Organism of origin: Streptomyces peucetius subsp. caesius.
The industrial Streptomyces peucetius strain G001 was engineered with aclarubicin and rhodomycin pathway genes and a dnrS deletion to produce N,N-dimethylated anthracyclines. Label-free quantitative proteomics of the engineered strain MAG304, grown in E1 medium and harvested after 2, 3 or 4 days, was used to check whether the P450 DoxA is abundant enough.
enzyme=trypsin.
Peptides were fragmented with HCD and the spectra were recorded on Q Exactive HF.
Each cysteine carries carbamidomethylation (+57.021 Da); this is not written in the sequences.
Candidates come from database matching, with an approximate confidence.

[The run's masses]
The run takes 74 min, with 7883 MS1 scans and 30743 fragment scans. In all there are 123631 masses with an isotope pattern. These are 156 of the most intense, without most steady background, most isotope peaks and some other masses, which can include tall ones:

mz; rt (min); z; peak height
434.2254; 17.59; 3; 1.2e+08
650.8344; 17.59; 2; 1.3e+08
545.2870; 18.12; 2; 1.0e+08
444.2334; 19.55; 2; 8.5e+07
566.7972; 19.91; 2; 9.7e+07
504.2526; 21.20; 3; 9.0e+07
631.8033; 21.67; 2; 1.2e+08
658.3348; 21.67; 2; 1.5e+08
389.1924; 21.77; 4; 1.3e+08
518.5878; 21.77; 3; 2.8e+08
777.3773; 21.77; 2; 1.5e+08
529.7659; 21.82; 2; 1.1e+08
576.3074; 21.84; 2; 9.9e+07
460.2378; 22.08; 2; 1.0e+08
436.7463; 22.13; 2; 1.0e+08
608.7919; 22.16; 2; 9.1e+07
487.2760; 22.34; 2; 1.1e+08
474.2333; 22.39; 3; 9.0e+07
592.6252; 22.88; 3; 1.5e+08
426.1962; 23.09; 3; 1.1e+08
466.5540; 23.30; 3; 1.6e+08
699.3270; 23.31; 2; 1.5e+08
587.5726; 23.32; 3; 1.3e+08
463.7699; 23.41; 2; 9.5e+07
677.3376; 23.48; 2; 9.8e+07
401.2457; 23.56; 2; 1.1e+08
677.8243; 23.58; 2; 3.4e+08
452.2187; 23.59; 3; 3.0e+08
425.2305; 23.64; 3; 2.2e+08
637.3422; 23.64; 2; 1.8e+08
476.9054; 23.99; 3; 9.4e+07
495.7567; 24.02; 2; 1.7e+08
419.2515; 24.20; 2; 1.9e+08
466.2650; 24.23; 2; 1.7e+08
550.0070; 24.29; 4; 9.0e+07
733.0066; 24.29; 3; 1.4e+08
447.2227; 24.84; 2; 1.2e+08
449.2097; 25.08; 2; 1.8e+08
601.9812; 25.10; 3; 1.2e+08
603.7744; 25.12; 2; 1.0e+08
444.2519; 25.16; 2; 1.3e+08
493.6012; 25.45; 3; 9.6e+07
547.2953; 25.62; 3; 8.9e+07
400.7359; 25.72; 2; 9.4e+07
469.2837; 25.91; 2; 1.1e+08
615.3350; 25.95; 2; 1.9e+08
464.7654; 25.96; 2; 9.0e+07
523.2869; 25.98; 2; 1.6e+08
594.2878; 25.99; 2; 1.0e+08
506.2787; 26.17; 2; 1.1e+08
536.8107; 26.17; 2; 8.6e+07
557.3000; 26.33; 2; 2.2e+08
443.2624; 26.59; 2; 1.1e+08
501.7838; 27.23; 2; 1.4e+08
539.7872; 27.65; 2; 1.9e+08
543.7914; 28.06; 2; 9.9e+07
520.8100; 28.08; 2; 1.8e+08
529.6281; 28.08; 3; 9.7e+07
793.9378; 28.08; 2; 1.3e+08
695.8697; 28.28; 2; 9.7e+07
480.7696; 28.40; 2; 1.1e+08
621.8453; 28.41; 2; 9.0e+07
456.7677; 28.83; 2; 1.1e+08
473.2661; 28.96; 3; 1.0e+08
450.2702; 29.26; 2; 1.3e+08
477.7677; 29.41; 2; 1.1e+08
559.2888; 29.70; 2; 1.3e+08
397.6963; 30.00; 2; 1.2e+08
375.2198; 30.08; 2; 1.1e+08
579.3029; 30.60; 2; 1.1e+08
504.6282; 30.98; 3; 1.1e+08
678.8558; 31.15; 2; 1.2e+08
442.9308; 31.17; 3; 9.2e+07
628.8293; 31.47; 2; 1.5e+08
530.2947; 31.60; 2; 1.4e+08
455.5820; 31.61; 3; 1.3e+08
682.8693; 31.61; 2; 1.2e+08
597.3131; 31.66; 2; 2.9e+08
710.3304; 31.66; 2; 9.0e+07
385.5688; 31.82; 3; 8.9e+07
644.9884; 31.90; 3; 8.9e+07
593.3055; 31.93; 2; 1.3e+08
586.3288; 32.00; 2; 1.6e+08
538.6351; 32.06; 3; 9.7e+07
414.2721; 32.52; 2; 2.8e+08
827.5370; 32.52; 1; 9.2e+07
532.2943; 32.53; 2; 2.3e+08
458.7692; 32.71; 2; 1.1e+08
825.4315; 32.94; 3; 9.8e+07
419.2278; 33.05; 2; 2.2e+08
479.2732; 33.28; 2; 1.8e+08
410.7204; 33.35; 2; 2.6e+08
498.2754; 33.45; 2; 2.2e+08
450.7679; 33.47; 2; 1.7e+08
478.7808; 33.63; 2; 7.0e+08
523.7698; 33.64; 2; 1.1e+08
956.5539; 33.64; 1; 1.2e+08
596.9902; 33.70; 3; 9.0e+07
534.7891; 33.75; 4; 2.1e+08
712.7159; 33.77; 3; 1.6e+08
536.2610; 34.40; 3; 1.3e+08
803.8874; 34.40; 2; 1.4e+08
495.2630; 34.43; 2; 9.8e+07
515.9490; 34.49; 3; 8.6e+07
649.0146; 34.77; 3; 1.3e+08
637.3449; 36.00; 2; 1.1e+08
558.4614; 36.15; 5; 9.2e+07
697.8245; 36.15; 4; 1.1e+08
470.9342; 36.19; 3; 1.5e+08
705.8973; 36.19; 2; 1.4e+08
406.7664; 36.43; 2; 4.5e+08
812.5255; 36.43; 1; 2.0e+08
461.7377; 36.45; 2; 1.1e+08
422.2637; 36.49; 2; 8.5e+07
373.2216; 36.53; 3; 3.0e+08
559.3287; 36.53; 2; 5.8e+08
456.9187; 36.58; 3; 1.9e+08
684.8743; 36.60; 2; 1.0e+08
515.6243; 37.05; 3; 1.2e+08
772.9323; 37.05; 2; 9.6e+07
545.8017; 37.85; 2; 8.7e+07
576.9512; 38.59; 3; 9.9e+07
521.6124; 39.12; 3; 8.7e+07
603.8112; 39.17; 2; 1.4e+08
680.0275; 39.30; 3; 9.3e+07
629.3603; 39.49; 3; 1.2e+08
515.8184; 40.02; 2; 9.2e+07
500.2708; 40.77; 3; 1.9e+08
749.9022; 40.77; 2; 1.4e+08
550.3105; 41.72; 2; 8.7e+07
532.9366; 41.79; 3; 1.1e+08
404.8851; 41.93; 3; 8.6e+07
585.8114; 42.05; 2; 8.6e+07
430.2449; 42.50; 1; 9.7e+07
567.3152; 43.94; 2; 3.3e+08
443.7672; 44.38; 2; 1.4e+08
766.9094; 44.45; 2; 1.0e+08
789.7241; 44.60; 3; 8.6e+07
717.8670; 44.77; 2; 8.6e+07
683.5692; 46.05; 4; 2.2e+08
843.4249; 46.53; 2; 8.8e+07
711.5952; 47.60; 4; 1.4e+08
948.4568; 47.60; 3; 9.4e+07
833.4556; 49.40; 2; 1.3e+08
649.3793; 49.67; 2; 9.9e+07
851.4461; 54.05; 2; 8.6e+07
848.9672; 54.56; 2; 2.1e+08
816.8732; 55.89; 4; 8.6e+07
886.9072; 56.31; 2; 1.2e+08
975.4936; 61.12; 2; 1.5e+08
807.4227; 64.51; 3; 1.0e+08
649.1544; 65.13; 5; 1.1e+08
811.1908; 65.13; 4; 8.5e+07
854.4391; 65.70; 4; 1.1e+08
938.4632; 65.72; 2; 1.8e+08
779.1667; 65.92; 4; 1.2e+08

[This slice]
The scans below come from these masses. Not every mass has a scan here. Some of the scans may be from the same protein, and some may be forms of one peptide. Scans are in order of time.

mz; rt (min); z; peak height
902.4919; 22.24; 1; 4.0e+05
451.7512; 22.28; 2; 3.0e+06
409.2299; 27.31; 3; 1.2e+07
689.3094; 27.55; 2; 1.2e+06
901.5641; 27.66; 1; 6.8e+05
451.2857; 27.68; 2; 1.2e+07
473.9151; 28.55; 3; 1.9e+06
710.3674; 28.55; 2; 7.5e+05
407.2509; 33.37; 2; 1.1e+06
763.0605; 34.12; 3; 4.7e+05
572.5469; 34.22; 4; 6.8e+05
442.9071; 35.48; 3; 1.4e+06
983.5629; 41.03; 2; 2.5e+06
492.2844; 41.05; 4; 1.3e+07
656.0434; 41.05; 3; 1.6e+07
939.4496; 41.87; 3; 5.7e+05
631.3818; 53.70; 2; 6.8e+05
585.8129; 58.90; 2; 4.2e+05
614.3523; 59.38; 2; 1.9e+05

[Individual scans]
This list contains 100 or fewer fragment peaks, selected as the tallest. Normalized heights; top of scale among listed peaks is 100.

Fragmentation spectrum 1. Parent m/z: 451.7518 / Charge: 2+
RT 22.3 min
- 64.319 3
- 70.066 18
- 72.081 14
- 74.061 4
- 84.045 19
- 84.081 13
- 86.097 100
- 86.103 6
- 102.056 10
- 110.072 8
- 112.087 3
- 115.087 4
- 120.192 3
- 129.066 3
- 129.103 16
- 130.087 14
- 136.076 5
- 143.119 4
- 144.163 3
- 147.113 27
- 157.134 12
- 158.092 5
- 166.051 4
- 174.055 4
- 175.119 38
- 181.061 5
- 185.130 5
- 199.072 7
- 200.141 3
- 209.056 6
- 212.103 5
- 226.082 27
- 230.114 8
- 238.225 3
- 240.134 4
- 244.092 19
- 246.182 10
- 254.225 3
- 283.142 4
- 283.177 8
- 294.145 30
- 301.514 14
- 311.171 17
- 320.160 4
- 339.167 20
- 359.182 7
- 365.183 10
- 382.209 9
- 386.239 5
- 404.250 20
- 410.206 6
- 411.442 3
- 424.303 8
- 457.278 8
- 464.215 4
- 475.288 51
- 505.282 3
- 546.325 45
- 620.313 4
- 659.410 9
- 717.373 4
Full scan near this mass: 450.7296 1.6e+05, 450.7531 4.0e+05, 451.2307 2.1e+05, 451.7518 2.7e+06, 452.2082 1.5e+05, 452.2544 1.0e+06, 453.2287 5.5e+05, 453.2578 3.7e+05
Fragment matches: {"y1 +K": 147.113, "y2 +V": 246.182, "y4 +GT": 404.250, "y5 +A": 475.288, "y6 +A": 546.325, "y7 +L": 659.410, "b2 +EN": 244.092, "y1-18": 129.103, "y1-17": 130.087, "y4-18": 386.239, "y5-18": 457.278, "b2-18": 226.082, "b3-18": 339.167, "b4-18": 410.206, "a1": 102.056, "int(AG)": 129.066, "int(LA-28)": 157.134, "int(LA)": 185.130, "int(AGT-18)": 212.103, "int(AGT)": 230.114, "Imm-V": 72.081, "Imm-T": 74.061, "Imm-E-18": 84.045, "Imm-K-17": 84.081, "Imm-L/I": 86.097}
Proposed peptides:
- ENLAAGTVK 99%

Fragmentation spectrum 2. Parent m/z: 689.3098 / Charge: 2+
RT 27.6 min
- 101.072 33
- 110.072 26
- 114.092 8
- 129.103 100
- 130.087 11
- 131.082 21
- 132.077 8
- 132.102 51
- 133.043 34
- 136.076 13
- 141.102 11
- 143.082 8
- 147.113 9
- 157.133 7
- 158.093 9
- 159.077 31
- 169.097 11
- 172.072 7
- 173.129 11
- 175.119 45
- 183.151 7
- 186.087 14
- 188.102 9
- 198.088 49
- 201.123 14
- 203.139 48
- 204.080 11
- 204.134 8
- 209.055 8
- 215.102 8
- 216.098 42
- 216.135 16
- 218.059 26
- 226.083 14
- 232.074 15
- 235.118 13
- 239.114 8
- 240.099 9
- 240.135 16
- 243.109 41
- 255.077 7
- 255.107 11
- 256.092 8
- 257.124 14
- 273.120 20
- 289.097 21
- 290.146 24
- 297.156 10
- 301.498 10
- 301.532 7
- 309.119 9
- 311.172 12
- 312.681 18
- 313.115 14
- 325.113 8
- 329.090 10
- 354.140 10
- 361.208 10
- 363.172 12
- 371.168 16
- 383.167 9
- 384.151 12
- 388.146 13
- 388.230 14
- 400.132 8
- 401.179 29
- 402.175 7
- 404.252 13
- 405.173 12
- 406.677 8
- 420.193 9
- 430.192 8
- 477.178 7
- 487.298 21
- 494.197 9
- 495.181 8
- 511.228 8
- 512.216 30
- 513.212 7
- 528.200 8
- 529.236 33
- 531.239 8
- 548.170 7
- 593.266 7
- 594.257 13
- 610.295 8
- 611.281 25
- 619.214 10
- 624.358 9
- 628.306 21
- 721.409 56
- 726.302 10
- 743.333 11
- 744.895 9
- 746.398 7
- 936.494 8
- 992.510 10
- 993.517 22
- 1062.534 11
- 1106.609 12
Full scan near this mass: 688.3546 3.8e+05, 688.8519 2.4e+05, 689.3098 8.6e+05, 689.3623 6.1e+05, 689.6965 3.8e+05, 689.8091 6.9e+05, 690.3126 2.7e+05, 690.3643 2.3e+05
Fragment matches: {"y1 +L": 132.102, "y2 +A": 203.139, "y3 +C": 363.172, "y4 +G": 420.193, "b2 +SA": 159.077, "b3 +N": 273.120, "b4 +Q": 401.179, "b5 +Q": 529.236, "b6 +V": 628.306, "b7 +D": 743.333, "y1-18": 114.092, "b3-18": 255.107, "b3-17": 256.092, "b4-18": 383.167, "b4-17": 384.151, "b5-18": 511.228, "b5-17": 512.216, "b6-18": 610.295, "b6-17": 611.281, "b7-17": 726.302, "a2": 131.082, "int(GCA)": 289.097, "int(NQQ)": 371.168, "int(DSQG)": 388.146, "int(QVDS)": 430.192, "Imm-Q": 101.072, "Imm-C(cam)": 133.043}
Proposed peptides:
- SANQQVDSQGCAL 99%

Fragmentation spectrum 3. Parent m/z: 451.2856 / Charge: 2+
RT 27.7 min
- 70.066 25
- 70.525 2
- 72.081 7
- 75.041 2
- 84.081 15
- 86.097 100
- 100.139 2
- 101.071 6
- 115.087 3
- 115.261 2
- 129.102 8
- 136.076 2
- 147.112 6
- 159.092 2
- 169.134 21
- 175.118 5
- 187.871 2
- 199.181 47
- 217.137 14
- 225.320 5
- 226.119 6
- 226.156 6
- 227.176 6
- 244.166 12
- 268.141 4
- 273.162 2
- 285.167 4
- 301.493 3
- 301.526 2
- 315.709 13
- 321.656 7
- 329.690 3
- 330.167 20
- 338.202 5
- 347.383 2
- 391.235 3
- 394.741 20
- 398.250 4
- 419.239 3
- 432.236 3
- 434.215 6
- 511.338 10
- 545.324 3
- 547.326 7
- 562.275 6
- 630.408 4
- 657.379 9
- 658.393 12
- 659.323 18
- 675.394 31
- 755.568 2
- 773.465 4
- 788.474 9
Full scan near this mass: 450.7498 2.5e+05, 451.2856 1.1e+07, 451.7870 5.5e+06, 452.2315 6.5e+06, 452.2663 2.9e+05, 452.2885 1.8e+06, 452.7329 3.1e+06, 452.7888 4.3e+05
Fragment matches: {"y1 +K": 147.112, "y2 +P": 244.166, "y3 +F": 391.235, "y4 +R": 547.326, "y5 +Q": 675.394, "y5^2": 338.202, "y6 +L": 788.474, "y6^2": 394.741, "b2 +LL": 227.176, "b4 +QR": 511.338, "b5 +F": 658.393, "y1-18": 129.102, "y2-18": 226.156, "y5-17^2": 329.690, "a2": 199.181, "a5": 630.408, "int(QR)": 285.167, "int(LQR)": 398.250, "int(QRF)": 432.236, "int(LQRF)": 545.324, "Imm-P": 70.066, "Imm-K-17": 84.081, "Imm-L/I": 86.097, "Imm-Q": 101.071}
Proposed peptides:
- LLQRFPK 99%

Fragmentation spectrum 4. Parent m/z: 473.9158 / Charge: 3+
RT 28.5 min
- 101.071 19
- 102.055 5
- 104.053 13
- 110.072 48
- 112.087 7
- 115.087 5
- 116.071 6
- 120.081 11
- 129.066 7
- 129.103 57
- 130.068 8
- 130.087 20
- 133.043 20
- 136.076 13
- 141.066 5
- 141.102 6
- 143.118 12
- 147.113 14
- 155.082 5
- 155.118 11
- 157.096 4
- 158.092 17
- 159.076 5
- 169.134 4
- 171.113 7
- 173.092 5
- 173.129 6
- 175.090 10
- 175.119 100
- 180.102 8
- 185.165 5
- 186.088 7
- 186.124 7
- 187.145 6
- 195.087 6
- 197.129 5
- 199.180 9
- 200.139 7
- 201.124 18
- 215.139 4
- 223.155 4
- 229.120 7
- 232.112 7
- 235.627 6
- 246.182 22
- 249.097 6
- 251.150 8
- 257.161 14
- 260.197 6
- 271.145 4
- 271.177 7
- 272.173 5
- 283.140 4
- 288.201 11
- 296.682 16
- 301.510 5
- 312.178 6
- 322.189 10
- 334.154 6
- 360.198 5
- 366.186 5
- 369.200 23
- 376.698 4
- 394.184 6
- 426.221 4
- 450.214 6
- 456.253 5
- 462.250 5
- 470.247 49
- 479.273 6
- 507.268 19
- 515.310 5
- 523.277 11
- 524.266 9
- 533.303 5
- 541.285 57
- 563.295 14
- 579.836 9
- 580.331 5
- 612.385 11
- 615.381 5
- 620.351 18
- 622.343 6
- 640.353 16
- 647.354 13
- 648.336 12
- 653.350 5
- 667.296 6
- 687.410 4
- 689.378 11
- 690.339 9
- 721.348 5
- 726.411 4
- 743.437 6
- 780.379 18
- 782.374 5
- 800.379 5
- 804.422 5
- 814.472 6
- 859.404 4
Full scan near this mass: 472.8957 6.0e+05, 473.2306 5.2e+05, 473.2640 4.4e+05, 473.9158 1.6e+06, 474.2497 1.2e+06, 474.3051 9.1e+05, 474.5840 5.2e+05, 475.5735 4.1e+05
Fragment matches: {"y1 +R": 175.119, "y2 +H": 312.178, "y3 +G": 369.200, "y4 +T": 470.247, "y4^2": 235.627, "y5 +A": 541.285, "y5^2": 271.145, "y6 +V": 640.353, "y7 +C": 800.379, "b2 +GA": 129.066, "b4 +QH": 394.184, "b5 +L": 507.268, "b6 +L": 620.351, "b7 +C": 780.379, "y1-17": 158.092, "y5-18": 523.277, "y6-18": 622.343, "y7-18": 782.374, "a2": 101.071, "a4": 366.186, "a5": 479.273, "int(TG-18)": 141.066, "int(VA-28)": 143.118, "int(AT-18)": 155.082, "int(TG)": 159.076, "int(VA)": 171.113, "int(AT)": 173.092, "int(GH)": 195.087, "int(HL-28)": 223.155, "int(HL)": 251.150, "int(HLLC)": 524.266, "Imm-H": 110.072, "Imm-R-17": 112.087, "Imm-C(cam)": 133.043}
Proposed peptides:
- GAQHLLCVATGHR 99%

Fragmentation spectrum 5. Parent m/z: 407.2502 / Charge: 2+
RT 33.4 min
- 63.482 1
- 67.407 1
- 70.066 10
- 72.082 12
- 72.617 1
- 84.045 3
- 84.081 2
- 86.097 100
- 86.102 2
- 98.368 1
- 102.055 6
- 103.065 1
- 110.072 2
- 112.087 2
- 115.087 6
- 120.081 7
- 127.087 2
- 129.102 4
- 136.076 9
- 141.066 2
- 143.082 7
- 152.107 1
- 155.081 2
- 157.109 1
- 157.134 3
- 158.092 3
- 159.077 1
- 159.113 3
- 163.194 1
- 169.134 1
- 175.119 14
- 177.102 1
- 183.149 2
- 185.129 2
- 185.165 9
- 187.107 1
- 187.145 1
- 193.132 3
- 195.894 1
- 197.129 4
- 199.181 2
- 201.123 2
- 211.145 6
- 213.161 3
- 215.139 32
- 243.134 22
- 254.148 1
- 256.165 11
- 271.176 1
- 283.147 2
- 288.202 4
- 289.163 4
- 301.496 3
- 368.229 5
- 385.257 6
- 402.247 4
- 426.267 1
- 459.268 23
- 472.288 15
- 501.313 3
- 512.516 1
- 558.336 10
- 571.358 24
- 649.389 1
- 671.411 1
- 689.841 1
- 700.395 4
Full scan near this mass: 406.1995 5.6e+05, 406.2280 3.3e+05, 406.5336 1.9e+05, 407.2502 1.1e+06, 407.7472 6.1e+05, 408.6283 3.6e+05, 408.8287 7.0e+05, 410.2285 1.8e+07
Fragment matches: {"y1 +R": 175.119, "y2 +L": 288.202, "y3 +P": 385.257, "y4 +S": 472.288, "y5 +V": 571.358, "y6 +E": 700.395, "b2 +LE": 243.134, "y1-18": 157.109, "y1-17": 158.092, "y2-17": 271.176, "y3-17": 368.229, "a2": 215.139, "int(VS-28)": 159.113, "int(PL-28)": 183.149, "int(VS)": 187.107, "int(PL)": 211.145, "Imm-P": 70.066, "Imm-V": 72.082, "Imm-E-18": 84.045, "Imm-L/I": 86.097, "Imm-E": 102.055, "Imm-R-17": 112.087}
Proposed peptides:
- LEVSPLR 90%
Apparently also in the isolation window: AALVGLGGR [z=2] - b2 143.082, b3 256.165, y3 289.163, y4 402.247, y5 459.268, y6 558.336

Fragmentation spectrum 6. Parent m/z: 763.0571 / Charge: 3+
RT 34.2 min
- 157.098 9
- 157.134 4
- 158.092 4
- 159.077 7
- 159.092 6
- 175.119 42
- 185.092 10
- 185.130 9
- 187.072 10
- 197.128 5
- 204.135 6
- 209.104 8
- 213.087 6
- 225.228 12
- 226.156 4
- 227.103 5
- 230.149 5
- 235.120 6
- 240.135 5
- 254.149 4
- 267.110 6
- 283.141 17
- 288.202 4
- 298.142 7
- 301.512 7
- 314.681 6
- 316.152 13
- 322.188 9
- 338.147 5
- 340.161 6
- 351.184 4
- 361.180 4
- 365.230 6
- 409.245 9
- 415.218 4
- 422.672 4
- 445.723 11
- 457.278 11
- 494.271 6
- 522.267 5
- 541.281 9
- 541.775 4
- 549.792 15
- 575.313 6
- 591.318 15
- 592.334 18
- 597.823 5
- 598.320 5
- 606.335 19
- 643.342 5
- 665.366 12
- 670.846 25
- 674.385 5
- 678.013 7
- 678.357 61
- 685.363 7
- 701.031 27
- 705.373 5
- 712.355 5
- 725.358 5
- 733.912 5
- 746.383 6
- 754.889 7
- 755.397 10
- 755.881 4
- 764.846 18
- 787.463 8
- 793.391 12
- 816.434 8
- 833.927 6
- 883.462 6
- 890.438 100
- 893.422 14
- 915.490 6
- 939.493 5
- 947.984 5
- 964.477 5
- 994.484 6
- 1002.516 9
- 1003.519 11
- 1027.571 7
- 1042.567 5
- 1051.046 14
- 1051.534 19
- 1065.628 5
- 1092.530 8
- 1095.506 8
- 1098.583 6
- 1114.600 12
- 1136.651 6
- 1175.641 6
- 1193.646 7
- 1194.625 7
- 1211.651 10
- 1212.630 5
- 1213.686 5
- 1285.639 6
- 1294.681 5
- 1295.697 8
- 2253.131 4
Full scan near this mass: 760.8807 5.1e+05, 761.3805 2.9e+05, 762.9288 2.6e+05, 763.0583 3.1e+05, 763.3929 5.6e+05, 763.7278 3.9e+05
Fragment matches: {"y1 +R": 175.119, "y4 +GVY": 494.271, "y5 +P": 591.318, "y6 +S": 678.357, "y7 +D": 793.391, "y8 +P": 890.438, "y8^2": 445.723, "y9 +I": 1003.519, "y12 +PGQ": 1285.639, "y12^2": 643.342, "y16^2": 915.490, "y19^2 +PSS": 1051.046, "y19^3": 701.031, "b2 +AD": 187.072, "b9": 1002.516, "y1-17": 158.092, "b10-18^2": 541.281, "b10-17^2": 541.775, "a2": 159.077, "int(PGV)": 254.149, "int(PGQ)": 283.141}
Proposed peptides:
- ADPSSYRPKPGQIPDSPGVYR 99%

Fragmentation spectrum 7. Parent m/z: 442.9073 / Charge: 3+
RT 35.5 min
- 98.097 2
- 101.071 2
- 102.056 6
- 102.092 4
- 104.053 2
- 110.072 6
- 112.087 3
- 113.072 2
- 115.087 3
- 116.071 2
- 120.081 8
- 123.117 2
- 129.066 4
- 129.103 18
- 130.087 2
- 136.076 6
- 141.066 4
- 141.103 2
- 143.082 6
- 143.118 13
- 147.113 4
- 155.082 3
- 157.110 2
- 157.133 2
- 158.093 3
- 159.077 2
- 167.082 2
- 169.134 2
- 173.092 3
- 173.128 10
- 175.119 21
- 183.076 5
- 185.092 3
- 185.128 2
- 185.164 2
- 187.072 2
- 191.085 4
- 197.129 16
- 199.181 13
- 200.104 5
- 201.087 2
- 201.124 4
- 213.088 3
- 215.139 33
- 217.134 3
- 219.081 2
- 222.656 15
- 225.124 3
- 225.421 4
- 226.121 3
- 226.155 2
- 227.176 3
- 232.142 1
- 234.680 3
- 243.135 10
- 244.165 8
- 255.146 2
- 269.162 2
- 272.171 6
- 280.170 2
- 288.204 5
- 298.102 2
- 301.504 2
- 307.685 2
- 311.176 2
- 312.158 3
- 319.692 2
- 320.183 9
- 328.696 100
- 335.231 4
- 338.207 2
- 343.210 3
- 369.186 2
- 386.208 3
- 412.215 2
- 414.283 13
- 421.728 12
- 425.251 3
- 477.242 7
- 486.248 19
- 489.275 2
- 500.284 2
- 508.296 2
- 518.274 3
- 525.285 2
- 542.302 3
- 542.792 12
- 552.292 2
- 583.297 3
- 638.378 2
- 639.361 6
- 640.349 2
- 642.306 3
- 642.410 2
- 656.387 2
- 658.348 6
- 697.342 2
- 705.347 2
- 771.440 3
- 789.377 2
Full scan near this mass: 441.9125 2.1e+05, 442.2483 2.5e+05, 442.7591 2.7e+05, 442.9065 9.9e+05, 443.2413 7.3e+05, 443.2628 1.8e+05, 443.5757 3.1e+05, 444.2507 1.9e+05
Fragment matches: {"y1 +R": 175.119, "y2 +L": 288.204, "y3^2 +R": 222.656, "y4^2 +D": 280.170, "y5 +P": 656.387, "y5^2": 328.696, "y6^2 +D": 386.208, "y7^2 +A": 421.728, "y8^2 +E": 486.248, "y9^2 +L": 542.792, "b2 +EL": 243.135, "y1-18": 157.110, "y1-17": 158.093, "y4-17": 542.302, "y5-18": 638.378, "y5-17": 639.361, "y5-18^2": 319.692, "y5-17^2": 320.183, "y8-18^2": 477.242, "b2-18": 225.124, "b3-18": 338.207, "a1": 102.056, "a2": 215.139, "int(AD-28)": 159.077, "int(EA-28)": 173.092, "int(EA-18)": 183.076, "int(DP-28)": 185.092, "int(AD)": 187.072, "int(LL-28)": 199.181, "int(EA)": 201.087, "int(DP)": 213.088, "int(LL)": 227.176, "int(PDR)": 369.186, "Imm-R-17": 112.087}
Proposed peptides:
- ELLEADPDRLR 99%

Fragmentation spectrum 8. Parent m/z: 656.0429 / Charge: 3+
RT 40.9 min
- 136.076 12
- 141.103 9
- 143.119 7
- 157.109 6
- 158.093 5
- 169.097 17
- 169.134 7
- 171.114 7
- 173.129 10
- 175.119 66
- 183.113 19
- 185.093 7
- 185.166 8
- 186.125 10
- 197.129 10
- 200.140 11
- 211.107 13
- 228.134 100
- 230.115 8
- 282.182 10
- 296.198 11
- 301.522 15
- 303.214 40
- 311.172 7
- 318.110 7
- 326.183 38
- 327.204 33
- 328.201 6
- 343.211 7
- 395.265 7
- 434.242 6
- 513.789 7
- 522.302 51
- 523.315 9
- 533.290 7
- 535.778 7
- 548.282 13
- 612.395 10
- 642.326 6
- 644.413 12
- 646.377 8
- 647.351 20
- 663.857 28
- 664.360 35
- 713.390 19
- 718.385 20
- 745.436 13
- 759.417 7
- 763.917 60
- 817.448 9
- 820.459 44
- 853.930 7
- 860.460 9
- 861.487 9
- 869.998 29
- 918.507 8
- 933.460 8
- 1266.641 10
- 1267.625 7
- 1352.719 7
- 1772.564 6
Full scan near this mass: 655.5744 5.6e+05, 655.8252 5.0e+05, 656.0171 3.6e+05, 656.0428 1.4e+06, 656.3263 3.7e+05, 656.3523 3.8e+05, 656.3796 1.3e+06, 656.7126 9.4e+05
Fragment matches: {"y1 +R": 175.119, "y2 +K": 303.214, "y5 +VLE": 644.413, "y8^2 +QRD": 522.302, "y11^2 +PAD": 663.857, "y12^2 +V": 713.390, "y13^2 +T": 763.917, "y14^2 +L": 820.459, "y15^2 +V": 869.998, "b2 +IN": 228.134, "b3 +V": 327.204, "y1-18": 157.109, "y1-17": 158.093, "y8-17^2": 513.789, "y15-17^2": 861.487, "y16-17^2": 918.507, "b2-17": 211.107, "b14-17^2": 759.417, "a2": 200.140, "int(PA-28)": 141.103, "int(PA)": 169.097, "int(VP-28)": 169.134, "int(VP)": 197.129, "y11^2 13C": 664.360}
Proposed peptides:
- INVLTVPADQRDVLEKR 99%
Apparently also in the isolation window: RFTQLVDSTTVAVNASTR [z=3] - y5 548.282, y6 647.351, y7 718.385, b6 745.436, y8 817.448, b7 860.460

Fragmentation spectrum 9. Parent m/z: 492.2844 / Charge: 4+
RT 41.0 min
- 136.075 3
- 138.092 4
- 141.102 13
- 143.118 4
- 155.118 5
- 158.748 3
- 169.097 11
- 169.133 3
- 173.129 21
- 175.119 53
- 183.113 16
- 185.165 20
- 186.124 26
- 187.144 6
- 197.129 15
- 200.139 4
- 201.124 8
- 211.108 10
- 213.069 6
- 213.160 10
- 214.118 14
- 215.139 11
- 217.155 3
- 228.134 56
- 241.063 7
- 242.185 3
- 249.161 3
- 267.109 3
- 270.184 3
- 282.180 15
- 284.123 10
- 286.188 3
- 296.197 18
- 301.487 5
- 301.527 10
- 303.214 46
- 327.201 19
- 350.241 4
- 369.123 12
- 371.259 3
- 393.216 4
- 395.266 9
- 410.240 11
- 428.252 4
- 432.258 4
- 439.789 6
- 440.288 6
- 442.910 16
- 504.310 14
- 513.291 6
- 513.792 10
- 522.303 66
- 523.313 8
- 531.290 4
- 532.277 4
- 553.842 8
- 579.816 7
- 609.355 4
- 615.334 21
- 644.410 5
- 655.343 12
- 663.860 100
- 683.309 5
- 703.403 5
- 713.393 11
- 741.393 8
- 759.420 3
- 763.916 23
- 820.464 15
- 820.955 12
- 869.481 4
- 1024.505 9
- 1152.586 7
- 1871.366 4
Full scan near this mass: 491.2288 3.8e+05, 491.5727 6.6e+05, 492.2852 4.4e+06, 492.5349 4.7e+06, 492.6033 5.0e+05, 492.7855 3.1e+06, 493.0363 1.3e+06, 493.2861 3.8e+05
Same neutral mass as scan 8, at another charge and at about the same time. Shared peaks include that scan's y1, y2, y5, y8^2, y11^2, y12^2, y13^2 and y14^2.
Fragment matches: {"y1 +R": 175.119, "y2 +K": 303.214, "y3 +E": 432.258, "y5 +VL": 644.410, "y8^2 +QRD": 522.303, "y9^2 +D": 579.816, "y10^2 +A": 615.334, "y11^2 +P": 663.860, "y11^3": 442.910, "y12^2 +V": 713.393, "y13^2 +T": 763.916, "y14^2 +L": 820.464, "b2 +IN": 228.134, "b3 +V": 327.201, "b4 +L": 440.288, "y2-17": 286.188, "y8-18^2": 513.291, "y8-17^2": 513.792, "y11-17^2": 655.343, "b2-17": 211.108, "b14-17^2": 759.420, "a2": 200.139, "int(PA-28)": 141.102, "int(PA)": 169.097, "int(VP-28)": 169.133, "int(TV-28)": 173.129, "int(TV-18)": 183.113, "int(VL-28)": 185.165, "int(NV-28)": 186.124, "int(LT-28)": 187.144, "int(VP)": 197.129, "int(TV)": 201.124, "int(VL)": 213.160, "int(NV)": 214.118, "int(LT)": 215.139, "int(PAD)": 284.123, "int(NVLT)": 428.252, "int(PADQRD)": 683.309}
Proposed peptides:
- INVLTVPADQRDVLEKR 99%

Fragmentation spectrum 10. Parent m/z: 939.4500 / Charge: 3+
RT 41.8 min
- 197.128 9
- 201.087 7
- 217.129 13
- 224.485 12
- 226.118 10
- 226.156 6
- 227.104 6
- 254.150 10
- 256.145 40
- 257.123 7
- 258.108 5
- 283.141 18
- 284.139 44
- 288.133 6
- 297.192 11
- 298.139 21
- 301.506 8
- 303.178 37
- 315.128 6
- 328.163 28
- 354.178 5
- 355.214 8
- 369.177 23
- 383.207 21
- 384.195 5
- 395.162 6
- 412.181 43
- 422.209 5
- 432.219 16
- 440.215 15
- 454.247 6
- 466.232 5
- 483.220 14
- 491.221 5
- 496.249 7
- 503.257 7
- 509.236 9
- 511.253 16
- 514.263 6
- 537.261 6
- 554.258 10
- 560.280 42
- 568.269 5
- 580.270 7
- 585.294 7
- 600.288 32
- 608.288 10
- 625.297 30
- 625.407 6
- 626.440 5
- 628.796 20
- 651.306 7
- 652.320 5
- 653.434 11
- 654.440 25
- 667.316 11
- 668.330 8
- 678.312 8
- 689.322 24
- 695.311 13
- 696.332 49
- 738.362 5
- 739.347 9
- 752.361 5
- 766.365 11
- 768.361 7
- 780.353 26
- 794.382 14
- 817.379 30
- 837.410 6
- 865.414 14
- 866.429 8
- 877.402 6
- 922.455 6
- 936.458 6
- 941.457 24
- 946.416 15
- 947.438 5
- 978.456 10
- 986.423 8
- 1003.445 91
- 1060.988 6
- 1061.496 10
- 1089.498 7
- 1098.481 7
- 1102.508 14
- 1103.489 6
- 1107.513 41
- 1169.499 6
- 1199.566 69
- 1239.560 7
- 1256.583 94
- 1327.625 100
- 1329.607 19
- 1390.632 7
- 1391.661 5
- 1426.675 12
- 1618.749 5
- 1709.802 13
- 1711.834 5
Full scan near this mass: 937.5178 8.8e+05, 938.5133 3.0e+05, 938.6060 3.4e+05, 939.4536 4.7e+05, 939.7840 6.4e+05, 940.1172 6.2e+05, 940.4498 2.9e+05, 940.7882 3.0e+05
Fragment matches: {"y2 +QR": 303.178, "y3 +E": 432.219, "y4 +A": 503.257, "y5 +G": 560.280, "y6 +E": 689.322, "y7 +Q": 817.379, "y8 +E": 946.416, "y9 +G": 1003.445, "y10 +V": 1102.508, "y11 +P": 1199.566, "y11^2": 600.288, "y12 +G": 1256.583, "y12^2": 628.796, "y13 +A": 1327.625, "y14 +V": 1426.675, "y16 +PW": 1709.802, "y20^2": 1060.988, "b4": 328.163, "b6 +PA": 496.249, "b7 +E": 625.297, "b8 +A": 696.332, "b11 +PGQ": 978.456, "b12 +E": 1107.513, "b14 +PW": 1390.632, "y9-17": 986.423, "y12-17": 1239.560, "b8-18": 678.312, "b12-18": 1089.498, "int(PV)": 197.128, "int(AE)": 201.087, "int(QP)": 226.118, "int(EP)": 227.104, "int(GPV)": 254.150, "int(PW-28)": 256.145, "int(AGQ)": 257.123, "int(QE)": 258.108, "int(GQP)": 283.141, "int(PW)": 284.139, "int(PAE)": 298.139, "int(GQE)": 315.128, "int(AGQP)": 354.178, "int(PAEA)": 369.177, "int(PWV)": 383.207, "int(PGQE)": 412.181, "int(PWVA)": 454.247, "int(PAEAP)": 466.232, "int(PGQEP)": 509.236, "int(PVGEQ)": 511.253, "int(PGQEPW)": 695.311, "y20^2 13C": 1061.496}
Proposed peptides:
- AAGQPAEAPGQEPWVAGPVGEQEGAEQR 99%

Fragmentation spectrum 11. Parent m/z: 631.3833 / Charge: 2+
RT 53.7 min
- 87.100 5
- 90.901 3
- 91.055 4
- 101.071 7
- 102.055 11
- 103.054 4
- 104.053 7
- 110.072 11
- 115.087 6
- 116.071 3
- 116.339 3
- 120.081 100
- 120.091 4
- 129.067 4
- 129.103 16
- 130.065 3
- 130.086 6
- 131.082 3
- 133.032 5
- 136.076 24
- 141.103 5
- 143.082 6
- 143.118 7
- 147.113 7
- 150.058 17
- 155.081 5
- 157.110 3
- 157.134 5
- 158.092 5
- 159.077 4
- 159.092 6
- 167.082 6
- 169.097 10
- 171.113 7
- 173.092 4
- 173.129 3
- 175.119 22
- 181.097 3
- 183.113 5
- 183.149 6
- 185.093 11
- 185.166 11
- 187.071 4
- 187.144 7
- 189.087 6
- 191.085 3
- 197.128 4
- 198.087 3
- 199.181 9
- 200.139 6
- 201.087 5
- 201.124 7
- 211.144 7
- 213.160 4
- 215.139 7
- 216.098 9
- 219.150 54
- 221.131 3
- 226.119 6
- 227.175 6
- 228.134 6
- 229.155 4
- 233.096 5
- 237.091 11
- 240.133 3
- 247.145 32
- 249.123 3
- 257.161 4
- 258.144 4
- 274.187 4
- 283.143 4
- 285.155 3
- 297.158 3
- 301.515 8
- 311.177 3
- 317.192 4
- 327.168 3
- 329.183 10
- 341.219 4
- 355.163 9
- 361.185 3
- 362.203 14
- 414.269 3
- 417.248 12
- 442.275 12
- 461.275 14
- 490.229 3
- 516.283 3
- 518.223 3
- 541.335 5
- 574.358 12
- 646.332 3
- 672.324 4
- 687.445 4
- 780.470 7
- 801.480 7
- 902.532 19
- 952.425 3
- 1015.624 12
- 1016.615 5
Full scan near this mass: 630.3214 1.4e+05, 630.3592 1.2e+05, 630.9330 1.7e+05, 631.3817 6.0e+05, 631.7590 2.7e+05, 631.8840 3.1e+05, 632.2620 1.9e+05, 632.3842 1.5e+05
Fragment matches: {"y1 +K": 147.113, "y3 +SQ": 362.203, "y5 +IV": 574.358, "y6 +I": 687.445, "y8 +TN": 902.532, "y9 +I": 1015.624, "b2 +FV": 247.145, "b4 +IT": 461.275, "b7 +NII": 801.480, "y1-18": 129.103, "y1-17": 130.086, "y2-18": 257.161, "y2-17": 258.144, "a2": 219.150, "int(ITN)": 329.183, "int(NII)": 341.219, "Imm-Q": 101.071, "Imm-F": 120.081}
Proposed peptides:
- FVITNIIVSQK 99%

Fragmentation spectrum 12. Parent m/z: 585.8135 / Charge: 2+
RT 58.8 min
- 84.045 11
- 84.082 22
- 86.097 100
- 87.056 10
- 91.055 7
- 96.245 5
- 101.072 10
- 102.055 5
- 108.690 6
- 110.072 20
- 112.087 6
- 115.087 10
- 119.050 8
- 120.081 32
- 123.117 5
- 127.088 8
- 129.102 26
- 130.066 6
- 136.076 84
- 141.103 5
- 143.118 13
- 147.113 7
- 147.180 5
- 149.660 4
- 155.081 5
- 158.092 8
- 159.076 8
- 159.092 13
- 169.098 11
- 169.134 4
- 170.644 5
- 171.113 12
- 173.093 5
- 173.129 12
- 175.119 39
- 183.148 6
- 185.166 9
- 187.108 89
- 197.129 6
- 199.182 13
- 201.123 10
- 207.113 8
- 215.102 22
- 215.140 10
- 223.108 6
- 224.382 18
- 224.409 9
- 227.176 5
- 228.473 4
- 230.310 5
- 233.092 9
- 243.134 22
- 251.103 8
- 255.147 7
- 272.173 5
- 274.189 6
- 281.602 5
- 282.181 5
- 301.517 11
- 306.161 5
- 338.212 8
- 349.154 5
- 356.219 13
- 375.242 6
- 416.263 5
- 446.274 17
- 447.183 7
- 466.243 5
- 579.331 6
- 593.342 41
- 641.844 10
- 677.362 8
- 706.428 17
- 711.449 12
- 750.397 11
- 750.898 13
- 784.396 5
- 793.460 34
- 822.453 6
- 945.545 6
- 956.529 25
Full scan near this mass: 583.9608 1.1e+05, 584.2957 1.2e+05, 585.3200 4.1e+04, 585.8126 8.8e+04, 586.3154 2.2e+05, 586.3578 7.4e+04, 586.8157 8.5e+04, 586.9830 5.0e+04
Fragment matches: {"y1 +R": 175.119, "y2 +V": 274.189, "y3 +T": 375.242, "y4 +A": 446.274, "y5 +F": 593.342, "y6 +L": 706.428, "y7 +S": 793.460, "y8 +Y": 956.529, "b2 +DV": 215.102, "y1-17": 158.092, "b4-18": 447.183, "a2": 187.108, "int(AT-18)": 155.081, "int(AT)": 173.093, "int(SL-28)": 173.129, "int(SL)": 201.123, "int(YS-28)": 223.108, "int(YS-18)": 233.092, "int(YS)": 251.103, "Imm-L/I": 86.097, "Imm-R-17": 112.087, "Imm-F": 120.081, "Imm-Y": 136.076}
Proposed peptides:
- DVYSLFATVR 99%

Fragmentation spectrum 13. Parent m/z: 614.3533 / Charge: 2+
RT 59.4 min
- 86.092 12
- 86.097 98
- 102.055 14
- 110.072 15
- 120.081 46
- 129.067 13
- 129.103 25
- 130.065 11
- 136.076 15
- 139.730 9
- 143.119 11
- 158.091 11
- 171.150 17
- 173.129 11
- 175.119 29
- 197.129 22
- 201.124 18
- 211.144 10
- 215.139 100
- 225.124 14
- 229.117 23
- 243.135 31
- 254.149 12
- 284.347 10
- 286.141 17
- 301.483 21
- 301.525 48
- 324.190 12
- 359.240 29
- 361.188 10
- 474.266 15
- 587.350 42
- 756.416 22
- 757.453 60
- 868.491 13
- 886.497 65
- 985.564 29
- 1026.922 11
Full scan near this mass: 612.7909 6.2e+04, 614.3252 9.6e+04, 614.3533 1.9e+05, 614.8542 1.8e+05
Fragment matches: {"y1 +R": 175.119, "y3 +LA": 359.240, "y4 +D": 474.266, "y5 +L": 587.350, "y7 +GI": 757.453, "y8 +E": 886.497, "y9 +V": 985.564, "b2 +EI": 243.135, "y1-17": 158.091, "y8-18": 868.491, "b2-18": 225.124, "b3-18": 324.190, "a1": 102.055, "a2": 215.139, "int(VE-28)": 201.124, "int(VE)": 229.117, "int(VEG)": 286.141, "Imm-L/I": 86.097}
Proposed peptides:
- EIVEGILDLAR 99%

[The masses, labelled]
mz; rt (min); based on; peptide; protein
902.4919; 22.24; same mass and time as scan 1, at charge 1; ENLAAGTVK; -
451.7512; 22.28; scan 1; ENLAAGTVK; -
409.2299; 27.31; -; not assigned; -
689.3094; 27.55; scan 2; SANQQVDSQGCAL; MarP family serine protease (A0ABY6IHV7)
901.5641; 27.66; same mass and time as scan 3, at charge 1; LLQRFPK; -
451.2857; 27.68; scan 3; LLQRFPK; -
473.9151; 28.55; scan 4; GAQHLLCVATGHR; ROK family protein (A0ABY6I177)
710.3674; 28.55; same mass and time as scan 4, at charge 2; GAQHLLCVATGHR; ROK family protein (A0ABY6I177)
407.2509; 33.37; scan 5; LEVSPLR; sucB
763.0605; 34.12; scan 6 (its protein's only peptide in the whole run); ADPSSYRPKPGQIPDSPGVYR; uvrC (rests on one peptide)
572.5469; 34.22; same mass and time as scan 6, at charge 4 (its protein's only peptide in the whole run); ADPSSYRPKPGQIPDSPGVYR; uvrC (rests on one peptide)
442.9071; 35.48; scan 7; ELLEADPDRLR; ROK family protein (A0ABY6I177)
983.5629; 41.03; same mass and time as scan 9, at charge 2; INVLTVPADQRDVLEKR; -
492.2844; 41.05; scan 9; INVLTVPADQRDVLEKR; -
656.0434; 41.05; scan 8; INVLTVPADQRDVLEKR; -
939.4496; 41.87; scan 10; AAGQPAEAPGQEPWVAGPVGEQEGAEQR; -
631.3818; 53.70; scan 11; FVITNIIVSQK; -
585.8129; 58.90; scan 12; DVYSLFATVR; MarP family serine protease (A0ABY6IHV7)
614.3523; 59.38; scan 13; EIVEGILDLAR; -

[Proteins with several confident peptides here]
- Scans 2 and 12: 2 peptides of MarP family serine protease (OGH68_20065, A0ABY6IHV7). These scans cover residues 334-343 and 390-402 of its 402 residues.
- Scans 4 and 7: 2 peptides of ROK family protein (OGH68_04140, A0ABY6I177). These scans cover residues 217-229 and 347-357 of its 404 residues.